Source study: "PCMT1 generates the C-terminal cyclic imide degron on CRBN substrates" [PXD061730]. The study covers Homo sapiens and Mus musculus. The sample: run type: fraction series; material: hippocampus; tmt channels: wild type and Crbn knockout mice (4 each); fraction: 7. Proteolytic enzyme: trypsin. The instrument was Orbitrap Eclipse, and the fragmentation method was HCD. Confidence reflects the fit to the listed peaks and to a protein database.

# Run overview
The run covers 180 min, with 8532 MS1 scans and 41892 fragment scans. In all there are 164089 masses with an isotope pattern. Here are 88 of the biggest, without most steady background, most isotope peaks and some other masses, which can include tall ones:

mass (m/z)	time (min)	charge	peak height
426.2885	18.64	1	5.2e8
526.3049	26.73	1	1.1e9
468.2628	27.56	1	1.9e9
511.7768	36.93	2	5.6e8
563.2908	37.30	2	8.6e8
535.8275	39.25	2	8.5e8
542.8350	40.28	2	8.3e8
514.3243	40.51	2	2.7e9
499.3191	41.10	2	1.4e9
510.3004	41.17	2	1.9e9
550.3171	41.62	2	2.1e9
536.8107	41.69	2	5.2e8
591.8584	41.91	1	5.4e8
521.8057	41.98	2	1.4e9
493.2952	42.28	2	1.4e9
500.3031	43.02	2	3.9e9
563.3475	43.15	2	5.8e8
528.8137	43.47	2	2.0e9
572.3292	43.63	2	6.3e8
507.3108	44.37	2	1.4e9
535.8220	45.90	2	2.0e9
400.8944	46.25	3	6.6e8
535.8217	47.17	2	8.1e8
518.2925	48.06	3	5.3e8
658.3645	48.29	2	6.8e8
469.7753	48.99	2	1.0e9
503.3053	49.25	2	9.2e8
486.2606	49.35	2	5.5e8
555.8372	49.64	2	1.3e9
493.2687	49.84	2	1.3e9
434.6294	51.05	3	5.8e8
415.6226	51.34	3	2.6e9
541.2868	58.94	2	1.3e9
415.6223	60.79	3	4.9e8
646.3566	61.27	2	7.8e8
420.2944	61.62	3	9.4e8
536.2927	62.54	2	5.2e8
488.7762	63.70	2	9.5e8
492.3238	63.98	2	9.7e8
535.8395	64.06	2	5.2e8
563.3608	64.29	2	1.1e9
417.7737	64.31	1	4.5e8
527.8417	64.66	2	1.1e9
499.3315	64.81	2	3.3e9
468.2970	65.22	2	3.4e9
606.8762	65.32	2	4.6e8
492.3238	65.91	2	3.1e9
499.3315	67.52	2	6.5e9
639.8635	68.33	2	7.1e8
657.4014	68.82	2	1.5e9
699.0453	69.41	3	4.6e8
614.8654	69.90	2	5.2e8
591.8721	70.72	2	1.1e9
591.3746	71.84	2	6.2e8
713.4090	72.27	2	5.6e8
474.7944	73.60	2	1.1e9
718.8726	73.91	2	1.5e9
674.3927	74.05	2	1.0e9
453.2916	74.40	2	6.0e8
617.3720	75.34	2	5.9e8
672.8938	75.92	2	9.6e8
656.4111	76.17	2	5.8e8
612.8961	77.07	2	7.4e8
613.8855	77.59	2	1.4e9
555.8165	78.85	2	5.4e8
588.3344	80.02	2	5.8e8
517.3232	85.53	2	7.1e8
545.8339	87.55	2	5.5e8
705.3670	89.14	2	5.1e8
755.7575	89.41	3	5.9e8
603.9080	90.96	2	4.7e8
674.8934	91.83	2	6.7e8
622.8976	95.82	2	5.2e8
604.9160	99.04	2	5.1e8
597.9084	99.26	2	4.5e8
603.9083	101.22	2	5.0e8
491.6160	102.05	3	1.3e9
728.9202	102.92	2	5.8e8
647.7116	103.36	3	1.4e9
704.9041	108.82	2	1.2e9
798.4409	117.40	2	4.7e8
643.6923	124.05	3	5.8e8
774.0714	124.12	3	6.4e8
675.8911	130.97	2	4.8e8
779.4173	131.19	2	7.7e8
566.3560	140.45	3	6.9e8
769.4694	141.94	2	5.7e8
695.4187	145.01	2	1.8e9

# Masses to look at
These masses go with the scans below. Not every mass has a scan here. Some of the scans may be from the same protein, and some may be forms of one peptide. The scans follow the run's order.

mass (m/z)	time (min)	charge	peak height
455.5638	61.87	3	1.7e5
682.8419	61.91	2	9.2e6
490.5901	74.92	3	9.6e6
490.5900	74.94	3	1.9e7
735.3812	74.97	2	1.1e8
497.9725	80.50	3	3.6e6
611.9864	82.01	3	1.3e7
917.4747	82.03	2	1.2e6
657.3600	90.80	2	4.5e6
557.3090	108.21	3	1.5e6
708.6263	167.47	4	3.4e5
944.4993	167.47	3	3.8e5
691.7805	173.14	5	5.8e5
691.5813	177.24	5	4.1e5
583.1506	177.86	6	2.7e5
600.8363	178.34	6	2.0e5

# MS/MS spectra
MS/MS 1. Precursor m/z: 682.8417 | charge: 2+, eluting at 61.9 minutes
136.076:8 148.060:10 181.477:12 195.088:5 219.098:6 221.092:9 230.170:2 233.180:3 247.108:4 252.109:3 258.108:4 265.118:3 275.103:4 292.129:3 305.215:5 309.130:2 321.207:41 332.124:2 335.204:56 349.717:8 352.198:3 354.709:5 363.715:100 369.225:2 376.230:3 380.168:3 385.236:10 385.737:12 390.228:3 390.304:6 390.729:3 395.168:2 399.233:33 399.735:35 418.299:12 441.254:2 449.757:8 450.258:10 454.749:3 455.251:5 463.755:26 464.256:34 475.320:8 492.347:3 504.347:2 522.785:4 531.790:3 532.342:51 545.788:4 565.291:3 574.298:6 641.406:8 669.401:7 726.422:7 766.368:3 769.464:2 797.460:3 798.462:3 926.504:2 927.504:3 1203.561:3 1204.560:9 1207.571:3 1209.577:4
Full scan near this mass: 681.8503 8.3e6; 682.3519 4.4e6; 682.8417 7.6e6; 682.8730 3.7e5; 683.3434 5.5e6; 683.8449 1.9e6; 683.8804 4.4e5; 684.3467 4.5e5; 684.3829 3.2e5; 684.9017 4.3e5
First choice: (tmtpro)-IGGHGAEYGAE [high]
From: Alpha globin 1 (Hba-a1, Q91VB8)
Annotation:
136.076 imm(Y)
148.060 y_1
195.088 internal GH
219.098 y_2
221.092 internal YG
252.109 internal GGH
258.108 y_3-H2O
292.129 internal YGA
305.215 whole tag
309.130 internal GGHG
354.709 b_5-H2O^2+
363.715 b_5^2+
390.228 b_6-H2O^2+
390.304 a_1
395.168 internal HGAE
399.233 b_6^2+
418.299 b_1
454.749 b_7-H2O^2+
463.755 b_7^2+
475.320 b_2
504.347 a_3
532.342 b_3
641.406 a_4
669.401 b_4
726.422 b_5
769.464 a_6
797.460 b_6
798.462 b_6 isotope
926.504 b_7

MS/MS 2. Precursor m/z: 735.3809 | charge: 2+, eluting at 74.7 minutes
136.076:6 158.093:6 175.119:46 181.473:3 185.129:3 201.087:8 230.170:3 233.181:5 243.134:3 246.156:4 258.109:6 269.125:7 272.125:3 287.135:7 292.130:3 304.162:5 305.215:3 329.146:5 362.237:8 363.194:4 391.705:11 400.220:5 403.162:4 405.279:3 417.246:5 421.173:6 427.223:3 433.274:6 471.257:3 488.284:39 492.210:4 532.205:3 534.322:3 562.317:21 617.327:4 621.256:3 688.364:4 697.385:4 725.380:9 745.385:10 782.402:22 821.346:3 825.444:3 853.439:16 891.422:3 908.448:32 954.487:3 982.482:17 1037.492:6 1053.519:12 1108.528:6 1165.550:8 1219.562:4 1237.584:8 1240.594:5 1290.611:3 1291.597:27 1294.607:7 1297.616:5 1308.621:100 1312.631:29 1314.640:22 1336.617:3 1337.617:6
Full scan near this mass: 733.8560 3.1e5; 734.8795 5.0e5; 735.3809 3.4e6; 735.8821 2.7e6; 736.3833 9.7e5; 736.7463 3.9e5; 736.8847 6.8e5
First choice: (tmtpro)-GAEYGAEALER [high]
From: Alpha globin 1 (Hba-a1, Q91VB8)
Annotation:
136.076 imm(Y)
158.093 y_1-NH3
175.119 y_1
185.129 internal AL
201.087 internal AE
243.134 internal LE
258.109 internal GAE
272.125 internal AEA
287.135 y_2-NH3
292.130 internal YGA
304.162 y_2
305.215 whole tag
329.146 internal GAEA
362.237 b_1
400.220 y_3-NH3
405.279 a_2
417.246 y_3
421.173 internal AEYG
433.274 b_2
471.257 y_4-NH3
488.284 y_4
534.322 a_3
562.317 b_3
617.327 y_5
688.364 y_6
697.385 a_4
725.380 b_4
745.385 y_7
782.402 b_5
825.444 a_6
853.439 b_6
891.422 y_8-NH3
908.448 y_8
954.487 a_7
982.482 b_7
1037.492 y_9
1053.519 b_8
1108.528 y_10

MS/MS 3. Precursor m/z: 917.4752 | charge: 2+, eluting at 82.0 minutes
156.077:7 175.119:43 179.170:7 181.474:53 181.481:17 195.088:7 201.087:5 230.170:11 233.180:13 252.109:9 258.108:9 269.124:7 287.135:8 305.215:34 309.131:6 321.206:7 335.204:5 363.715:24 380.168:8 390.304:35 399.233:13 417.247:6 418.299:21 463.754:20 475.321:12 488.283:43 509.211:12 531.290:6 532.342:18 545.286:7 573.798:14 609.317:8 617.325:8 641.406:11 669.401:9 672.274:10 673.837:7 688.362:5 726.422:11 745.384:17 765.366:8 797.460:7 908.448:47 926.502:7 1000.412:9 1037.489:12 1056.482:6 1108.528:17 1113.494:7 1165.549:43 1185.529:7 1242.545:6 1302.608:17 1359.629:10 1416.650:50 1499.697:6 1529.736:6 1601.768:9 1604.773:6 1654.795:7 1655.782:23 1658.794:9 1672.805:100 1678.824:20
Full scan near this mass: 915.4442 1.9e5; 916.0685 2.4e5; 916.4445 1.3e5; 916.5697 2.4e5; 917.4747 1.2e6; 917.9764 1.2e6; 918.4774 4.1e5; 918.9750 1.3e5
Compared with scan 2, the neutral mass is about 364.19 Da heavier. Recurring here: that scan's y_3, y_4, y_5, y_6, y_7, y_8, y_9 and y_10. Moved by the same mass: scan 2's b_1 to 726.422 (b_5 here), b_2 to 797.460 (b_6 here), b_3 to 926.502 (b_7 here).
First choice: (tmtpro)-IGGHGAEYGAEALER [high]
From: Alpha globin 1 (Hba-a1, Q91VB8)
Annotation:
175.119 y_1
195.088 internal GH
201.087 internal AE
252.109 internal GGH
258.108 internal GAE
287.135 y_2-NH3
305.215 whole tag
309.131 internal GGHG
390.304 a_1
399.233 y_3-H2O
417.247 y_3
418.299 b_1
463.754 b_7^2+
475.321 b_2
488.283 y_4
532.342 b_3
545.286 b_8^2+
573.798 b_9^2+
609.317 b_10^2+
617.325 y_5
641.406 a_4
669.401 b_4
673.837 b_11^2+
688.362 y_6
726.422 b_5
745.384 y_7
797.460 b_6
908.448 y_8
926.502 b_7
1037.489 y_9
1108.528 y_10
1165.549 y_11
1302.608 y_12
1359.629 y_13
1416.650 y_14

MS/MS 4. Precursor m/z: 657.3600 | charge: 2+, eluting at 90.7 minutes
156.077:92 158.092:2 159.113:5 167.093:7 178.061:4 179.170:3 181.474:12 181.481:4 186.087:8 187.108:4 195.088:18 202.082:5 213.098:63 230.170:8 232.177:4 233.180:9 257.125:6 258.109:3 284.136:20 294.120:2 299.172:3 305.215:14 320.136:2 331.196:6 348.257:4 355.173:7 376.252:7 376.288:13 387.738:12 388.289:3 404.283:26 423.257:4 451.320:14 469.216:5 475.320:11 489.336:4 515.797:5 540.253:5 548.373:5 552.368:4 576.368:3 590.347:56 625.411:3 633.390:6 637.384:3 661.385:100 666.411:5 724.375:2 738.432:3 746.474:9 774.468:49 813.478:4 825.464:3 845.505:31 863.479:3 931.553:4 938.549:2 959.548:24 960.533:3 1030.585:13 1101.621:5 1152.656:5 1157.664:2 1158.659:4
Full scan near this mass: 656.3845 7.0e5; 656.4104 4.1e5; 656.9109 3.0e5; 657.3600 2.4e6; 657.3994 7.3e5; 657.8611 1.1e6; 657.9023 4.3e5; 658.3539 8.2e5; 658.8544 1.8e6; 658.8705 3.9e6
First choice: (tmtpro)-VADALANAAGH [high]
From: Alpha globin 1 (Hba-a1, Q91VB8)
Annotation:
156.077 y_1
158.092 internal AN-CO
186.087 internal AN
195.088 y_2-H2O
213.098 y_2
257.125 internal ANA
258.109 internal ADA
284.136 y_3
299.172 internal LAN
305.215 whole tag
355.173 y_4
376.288 a_1
404.283 b_1
469.216 y_5
475.320 b_2
540.253 y_6
590.347 b_3
633.390 a_4
661.385 b_4
724.375 y_8
746.474 a_5
774.468 b_5
845.505 b_6
931.553 a_7
959.548 b_7
1030.585 b_8
1101.621 b_9

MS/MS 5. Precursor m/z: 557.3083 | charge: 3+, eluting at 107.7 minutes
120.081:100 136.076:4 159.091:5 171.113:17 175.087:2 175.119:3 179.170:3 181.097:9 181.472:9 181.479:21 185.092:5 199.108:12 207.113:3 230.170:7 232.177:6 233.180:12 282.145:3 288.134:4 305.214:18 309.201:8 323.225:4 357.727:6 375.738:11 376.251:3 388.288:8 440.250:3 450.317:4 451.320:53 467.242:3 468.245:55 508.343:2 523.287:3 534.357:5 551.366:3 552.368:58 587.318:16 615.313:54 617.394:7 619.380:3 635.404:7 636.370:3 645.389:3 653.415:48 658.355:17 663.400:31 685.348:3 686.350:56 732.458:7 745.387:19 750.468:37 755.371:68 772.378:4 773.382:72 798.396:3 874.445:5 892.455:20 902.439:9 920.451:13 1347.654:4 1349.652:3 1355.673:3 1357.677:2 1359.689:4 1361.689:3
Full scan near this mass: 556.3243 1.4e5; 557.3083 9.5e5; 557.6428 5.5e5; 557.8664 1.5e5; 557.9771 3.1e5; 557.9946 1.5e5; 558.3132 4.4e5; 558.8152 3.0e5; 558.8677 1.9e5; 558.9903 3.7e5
First choice: (tmtpro)-M(diox)FASFPTTK(tmtpro) [fairly high]
From: Alpha globin 1 (Hba-a1, Q91VB8)
Annotation:
120.081 imm(F)
171.113 internal PT-CO
181.097 internal PT-H2O
199.108 internal PT
305.214 whole tag
375.738 y_4^2+
440.250 a_1
451.320 y_1
468.245 b_1
534.357 y_2-H2O
552.368 y_2
587.318 a_2
615.313 b_2
635.404 y_3-H2O
653.415 y_3
658.355 a_3
686.350 b_3
732.458 y_4-H2O
745.387 a_4
750.468 y_4
755.371 b_4-H2O
773.382 b_4
892.455 a_5
902.439 b_5-H2O
920.451 b_5

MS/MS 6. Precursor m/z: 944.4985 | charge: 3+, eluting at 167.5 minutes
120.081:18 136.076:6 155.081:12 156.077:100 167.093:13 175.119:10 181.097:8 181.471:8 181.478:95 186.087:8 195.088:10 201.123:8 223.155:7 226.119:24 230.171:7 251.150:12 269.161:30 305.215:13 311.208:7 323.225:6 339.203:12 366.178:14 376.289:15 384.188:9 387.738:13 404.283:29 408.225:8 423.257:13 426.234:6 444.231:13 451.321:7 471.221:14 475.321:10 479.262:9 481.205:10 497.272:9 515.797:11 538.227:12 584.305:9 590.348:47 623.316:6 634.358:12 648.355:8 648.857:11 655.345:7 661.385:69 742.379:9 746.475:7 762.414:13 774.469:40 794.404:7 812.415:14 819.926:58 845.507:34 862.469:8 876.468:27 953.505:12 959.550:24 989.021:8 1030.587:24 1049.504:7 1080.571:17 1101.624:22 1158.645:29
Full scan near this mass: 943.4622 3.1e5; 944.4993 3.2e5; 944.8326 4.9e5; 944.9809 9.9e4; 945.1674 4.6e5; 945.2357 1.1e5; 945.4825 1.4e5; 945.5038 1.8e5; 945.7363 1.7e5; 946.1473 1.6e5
Against scan 4, this peptide measures about 1517.77 Da heavier. Shared peaks include scan 4's b_3, b_4, b_5, b_6, b_7, b_8, b_9 and y_1.
First choice: (tmtpro)-VADALANAAGHLDDLPGALSALSDLH [high]
From: Alpha globin 1 (Hba-a1, Q91VB8)
Annotation:
155.081 internal PG
156.077 y_1
167.093 internal GH-CO
186.087 internal AN
195.088 internal GH
201.123 internal LS
226.119 internal PGA
251.150 y_2-H2O
269.161 y_2
305.215 whole tag
339.203 internal LPGA
366.178 y_3-H2O
376.289 a_1
384.188 y_3
404.283 b_1
426.234 internal PGALS
471.221 y_4
475.321 b_2
481.205 internal HLDD
497.272 internal PGALSA
584.305 y_5
590.348 b_3
648.355 b_11^2+
648.857 b_11^2+ isotope
655.345 y_6
661.385 b_4
742.379 y_7
746.475 a_5
762.414 b_13^2+
774.469 b_5
819.926 b_14^2+
845.507 b_6
876.468 b_15^2+
953.505 b_17^2+
959.550 b_7
989.021 b_18^2+
1030.587 b_8
1080.571 y_11
1101.624 b_9
1158.645 b_10

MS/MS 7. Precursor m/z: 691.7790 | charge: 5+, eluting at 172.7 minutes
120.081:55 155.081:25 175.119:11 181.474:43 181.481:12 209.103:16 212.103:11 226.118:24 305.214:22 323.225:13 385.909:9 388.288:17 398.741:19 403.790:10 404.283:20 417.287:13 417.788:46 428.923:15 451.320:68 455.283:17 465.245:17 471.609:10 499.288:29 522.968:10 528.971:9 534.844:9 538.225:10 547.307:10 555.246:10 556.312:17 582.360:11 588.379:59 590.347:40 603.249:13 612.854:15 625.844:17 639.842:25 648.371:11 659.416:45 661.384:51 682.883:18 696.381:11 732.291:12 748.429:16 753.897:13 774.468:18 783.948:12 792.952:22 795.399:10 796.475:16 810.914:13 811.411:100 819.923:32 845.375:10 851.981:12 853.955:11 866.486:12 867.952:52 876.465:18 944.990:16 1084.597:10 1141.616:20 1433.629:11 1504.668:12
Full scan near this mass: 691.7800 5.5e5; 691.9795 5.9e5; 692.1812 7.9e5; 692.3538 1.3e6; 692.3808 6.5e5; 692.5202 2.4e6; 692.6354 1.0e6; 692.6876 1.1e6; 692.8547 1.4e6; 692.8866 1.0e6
First choice: no confident match

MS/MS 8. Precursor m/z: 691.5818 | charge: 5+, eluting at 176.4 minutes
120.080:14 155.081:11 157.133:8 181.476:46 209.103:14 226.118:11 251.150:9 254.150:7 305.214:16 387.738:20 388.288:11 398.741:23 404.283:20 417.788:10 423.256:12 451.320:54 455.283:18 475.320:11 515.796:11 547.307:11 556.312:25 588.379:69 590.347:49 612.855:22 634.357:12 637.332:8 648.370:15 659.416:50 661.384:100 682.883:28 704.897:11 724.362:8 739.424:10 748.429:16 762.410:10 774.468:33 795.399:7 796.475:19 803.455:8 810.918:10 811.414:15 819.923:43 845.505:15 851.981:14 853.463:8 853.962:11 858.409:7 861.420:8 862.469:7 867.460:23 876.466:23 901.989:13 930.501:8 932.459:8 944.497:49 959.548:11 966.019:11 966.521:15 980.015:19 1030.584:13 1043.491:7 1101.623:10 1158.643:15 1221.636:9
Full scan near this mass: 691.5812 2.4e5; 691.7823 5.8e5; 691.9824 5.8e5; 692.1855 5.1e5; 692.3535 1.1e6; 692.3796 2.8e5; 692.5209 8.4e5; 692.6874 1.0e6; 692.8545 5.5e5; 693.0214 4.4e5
Relative to scan 6, the neutral mass is about 622.40 Da heavier. The peaks in common include that scan's b_6, b_7, b_8, b_9, b_10, b_13^2+, b_14^2+ and b_15^2+.
First choice: (tmtpro)-VADALANAAGHLDDLPGALS(-h2o)ALSDLHAHK(tmtpro) [medium]
From: Alpha globin 1 (Hba-a1, Q91VB8), if the peptide is right
Annotation:
155.081 internal PG
209.103 internal HA
226.118 internal PGA
251.150 internal HL
254.150 internal ALS(-h2o)
305.214 whole tag
398.741 y_4^2+
404.283 b_1
451.320 y_1
455.283 y_5^2+
475.320 b_2
547.307 y_7-H2O^2+
556.312 y_7^2+
588.379 y_2
590.347 b_3
612.855 y_8^2+
648.370 y_9^2+
659.416 y_3
661.384 b_4
682.883 y_10^2+
704.897 b_12^2+
739.424 y_11^2+
762.410 b_13^2+
774.468 b_5
796.475 y_4
803.455 y_13^2+
810.918 b_14-H2O^2+
811.414 b_14-NH3^2+
819.923 b_14^2+
845.505 b_6
851.981 y_14^2+
867.460 b_15-H2O^2+
876.466 b_15^2+
944.497 b_17-H2O^2+
959.548 b_7
980.015 b_18-H2O^2+
1030.584 b_8
1101.623 b_9
1158.643 b_10

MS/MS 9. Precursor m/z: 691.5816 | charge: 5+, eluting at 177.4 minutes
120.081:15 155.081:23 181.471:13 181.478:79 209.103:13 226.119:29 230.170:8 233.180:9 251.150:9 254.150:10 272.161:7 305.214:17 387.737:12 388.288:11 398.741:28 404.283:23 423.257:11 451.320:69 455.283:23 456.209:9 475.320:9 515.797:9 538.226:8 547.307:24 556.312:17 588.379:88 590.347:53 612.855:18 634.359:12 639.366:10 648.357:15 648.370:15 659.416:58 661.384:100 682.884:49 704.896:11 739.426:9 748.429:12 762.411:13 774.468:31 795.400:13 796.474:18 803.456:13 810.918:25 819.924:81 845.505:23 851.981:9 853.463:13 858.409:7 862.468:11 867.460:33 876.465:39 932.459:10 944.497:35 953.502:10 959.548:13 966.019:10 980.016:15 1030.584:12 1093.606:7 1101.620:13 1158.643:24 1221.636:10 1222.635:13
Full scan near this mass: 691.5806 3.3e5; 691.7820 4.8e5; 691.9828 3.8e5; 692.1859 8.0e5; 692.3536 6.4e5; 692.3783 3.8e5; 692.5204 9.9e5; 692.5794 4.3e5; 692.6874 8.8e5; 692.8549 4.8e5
First choice: (tmtpro)-VADALANAAGHLDDLPGALSALS(-h2o)DLHAHK(tmtpro) [very low]; or (tmtpro)-VADALANAAGHLDDLPGALS(-h2o)ALSDLHAHK(tmtpro) [very low]; or (tmtpro)-VADALANAAGHLDDLPGALSALSD(-h2o)LHAHK(tmtpro) [very low]
The peaks do not settle the modification site.
From: Alpha globin 1 (Hba-a1, Q91VB8)
Annotation (first sequence):
155.081 internal PG
209.103 internal HA
226.119 internal PGA
251.150 internal HL
254.150 internal ALS(-h2o)
272.161 internal ALS
305.214 whole tag
398.741 y_4^2+
404.283 b_1
451.320 y_1
455.283 y_5^2+
475.320 b_2
547.307 y_7^2+
588.379 y_2
590.347 b_3
639.366 y_9^2+
648.357 b_11^2+
659.416 y_3
661.384 b_4
682.884 y_10^2+
704.896 b_12^2+
739.426 y_11^2+
762.411 b_13^2+
774.468 b_5
796.474 y_4
803.456 y_13^2+
810.918 b_14-H2O^2+
819.924 b_14^2+
845.505 b_6
851.981 y_14^2+
867.460 b_15-H2O^2+
876.465 b_15^2+
944.497 b_17-H2O^2+
953.502 b_17^2+
959.548 b_7
980.016 b_18-H2O^2+
1030.584 b_8
1093.606 y_7
1101.620 b_9
1158.643 b_10

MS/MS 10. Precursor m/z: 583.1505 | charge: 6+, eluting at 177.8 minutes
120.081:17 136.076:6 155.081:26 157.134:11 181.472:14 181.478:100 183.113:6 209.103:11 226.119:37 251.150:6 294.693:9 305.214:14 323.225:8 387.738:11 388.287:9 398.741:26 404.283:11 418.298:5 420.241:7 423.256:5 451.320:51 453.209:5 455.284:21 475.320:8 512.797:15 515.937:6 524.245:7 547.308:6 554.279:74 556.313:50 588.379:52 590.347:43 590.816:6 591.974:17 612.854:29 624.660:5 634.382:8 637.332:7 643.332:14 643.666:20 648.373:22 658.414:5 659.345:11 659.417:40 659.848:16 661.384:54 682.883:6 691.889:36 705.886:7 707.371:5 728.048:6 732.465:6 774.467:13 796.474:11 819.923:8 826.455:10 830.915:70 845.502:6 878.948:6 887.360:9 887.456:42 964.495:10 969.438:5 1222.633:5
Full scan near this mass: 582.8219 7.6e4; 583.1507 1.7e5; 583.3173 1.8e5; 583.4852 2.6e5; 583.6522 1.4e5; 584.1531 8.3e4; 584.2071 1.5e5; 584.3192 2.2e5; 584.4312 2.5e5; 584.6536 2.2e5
Compared with scan 6, this peptide measures about 662.39 Da heavier. The peaks in common include scan 6's b_1, b_2, b_3, b_4, b_5 and b_6.
First choice: (tmtpro)-VADALANAAGHLDDLPGALSALSDLHAHK(tmtpro) and a sodium ion in place of a proton (+21.982 Da), position not fixed by the fragments [fairly high]
From: Alpha globin 1 (Hba-a1, Q91VB8)
Annotation:
155.081 internal PG
209.103 internal HA
226.119 internal PGA
251.150 internal HL
294.693 y_2^2+
305.214 whole tag
398.741 y_4^2+
404.283 b_1
451.320 y_1
453.209 internal SDLH
455.284 y_5^2+
475.320 b_2
512.797 y_6^2+
515.937 y_28^6+
547.308 y_7-H2O^2+
556.313 y_7^2+
588.379 y_2
590.347 b_3
612.854 y_8^2+
648.373 y_9^2+
659.417 y_3
661.384 b_4
682.883 y_10-H2O^2+
691.889 y_10^2+
774.467 b_5
796.474 y_4
830.915 b_14^2+
845.502 b_6
878.948 b_15-NH3^2+
887.456 b_15^2+
964.495 b_17^2+

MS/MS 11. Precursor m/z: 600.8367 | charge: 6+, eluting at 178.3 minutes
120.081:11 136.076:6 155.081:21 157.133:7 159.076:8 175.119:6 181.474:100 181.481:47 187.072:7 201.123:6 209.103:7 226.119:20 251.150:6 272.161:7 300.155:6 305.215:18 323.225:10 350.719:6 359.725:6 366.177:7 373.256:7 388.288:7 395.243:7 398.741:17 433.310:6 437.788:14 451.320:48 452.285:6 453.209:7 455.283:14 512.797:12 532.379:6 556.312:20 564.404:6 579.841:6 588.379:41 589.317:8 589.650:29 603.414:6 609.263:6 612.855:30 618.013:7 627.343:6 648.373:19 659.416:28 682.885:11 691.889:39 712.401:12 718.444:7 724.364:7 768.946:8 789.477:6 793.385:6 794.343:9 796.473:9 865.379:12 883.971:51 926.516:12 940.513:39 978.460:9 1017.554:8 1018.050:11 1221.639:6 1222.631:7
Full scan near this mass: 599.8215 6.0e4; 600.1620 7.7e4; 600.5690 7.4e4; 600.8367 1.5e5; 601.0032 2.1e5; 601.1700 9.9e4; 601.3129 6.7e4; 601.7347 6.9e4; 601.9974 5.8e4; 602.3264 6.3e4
Compared with scan 10, the neutral mass is about 106.12 Da heavier. Shared peaks include that scan's y_4, y_4^2+, y_5^2+, y_6^2+, y_7^2+, y_8^2+, y_9^2+ and y_10^2+. Moved by the same mass, divided by the ion's charge: that scan's b_14^2+ to 883.971 (b_15^2+ here), b_15^2+ to 940.513 (b_16^2+ here), b_17^2+ to 1017.554 (b_18^2+ here).
First choice: (tmtpro)-KVADALANAAGHLDDLPGALSALSDLHAHK(tmtpro) [fairly high]
From: Alpha globin 1 (Hba-a1, Q91VB8)
Annotation:
155.081 internal PG
159.076 internal SA
187.072 internal AD
201.123 internal LS
209.103 internal HA
226.119 internal PGA
251.150 internal HL
272.161 internal ALS
300.155 internal DAL
305.215 whole tag
350.719 b_4-H2O^2+
359.725 b_4^2+
366.177 internal HLD
395.243 b_5^2+
398.741 y_4^2+
433.310 b_1
451.320 y_1
453.209 internal SDLH
455.283 y_5^2+
512.797 y_6^2+
532.379 b_2
556.312 y_7^2+
579.841 b_9^2+
588.379 y_2
589.650 b_15^3+
603.414 b_3
612.855 y_8^2+
627.343 b_16^3+
648.373 y_9^2+
659.416 y_3
682.885 y_10-H2O^2+
691.889 y_10^2+
712.401 b_12^2+
718.444 b_4
768.946 b_13^2+
789.477 b_5
796.473 y_4
883.971 b_15^2+
940.513 b_16^2+
1017.554 b_18^2+
1018.050 b_18^2+ isotope

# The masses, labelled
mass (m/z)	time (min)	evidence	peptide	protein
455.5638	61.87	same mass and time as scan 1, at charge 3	(tmtpro)-IGGHGAEYGAE	Hba-a1
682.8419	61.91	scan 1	(tmtpro)-IGGHGAEYGAE	Hba-a1
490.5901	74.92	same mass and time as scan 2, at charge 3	(tmtpro)-GAEYGAEALER	Hba-a1
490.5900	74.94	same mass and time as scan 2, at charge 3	(tmtpro)-GAEYGAEALER	Hba-a1
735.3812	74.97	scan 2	(tmtpro)-GAEYGAEALER	Hba-a1
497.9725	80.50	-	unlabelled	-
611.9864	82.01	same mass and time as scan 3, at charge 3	(tmtpro)-IGGHGAEYGAEALER	Hba-a1
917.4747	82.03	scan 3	(tmtpro)-IGGHGAEYGAEALER	Hba-a1
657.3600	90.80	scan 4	(tmtpro)-VADALANAAGH	Hba-a1
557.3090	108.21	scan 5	(tmtpro)-M(diox)FASFPTTK(tmtpro)	Hba-a1
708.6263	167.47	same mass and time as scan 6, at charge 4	(tmtpro)-VADALANAAGHLDDLPGALSALSDLH	Hba-a1
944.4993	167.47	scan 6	(tmtpro)-VADALANAAGHLDDLPGALSALSDLH	Hba-a1
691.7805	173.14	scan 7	unlabelled	-
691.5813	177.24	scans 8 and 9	(tmtpro)-VADALANAAGHLDDLPGALS(-h2o)ALSDLHAHK(tmtpro) (uncertain)	Hba-a1, if the peptide is right
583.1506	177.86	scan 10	(tmtpro)-VADALANAAGHLDDLPGALSALSDLHAHK(tmtpro) and a sodium ion in place of a proton (+21.982 Da), position not fixed by the fragments	Hba-a1
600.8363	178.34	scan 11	(tmtpro)-KVADALANAAGHLDDLPGALSALSDLHAHK(tmtpro)	Hba-a1

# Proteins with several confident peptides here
- Scans 1, 2, 3, 4, 5, 6, 9, 10 and 11: 8 peptides of Alpha globin 1 (Hba-a1, Q91VB8). These scans cover residues 18-41 and 62-91 of its 142 residues. Scan 8 may belong here too.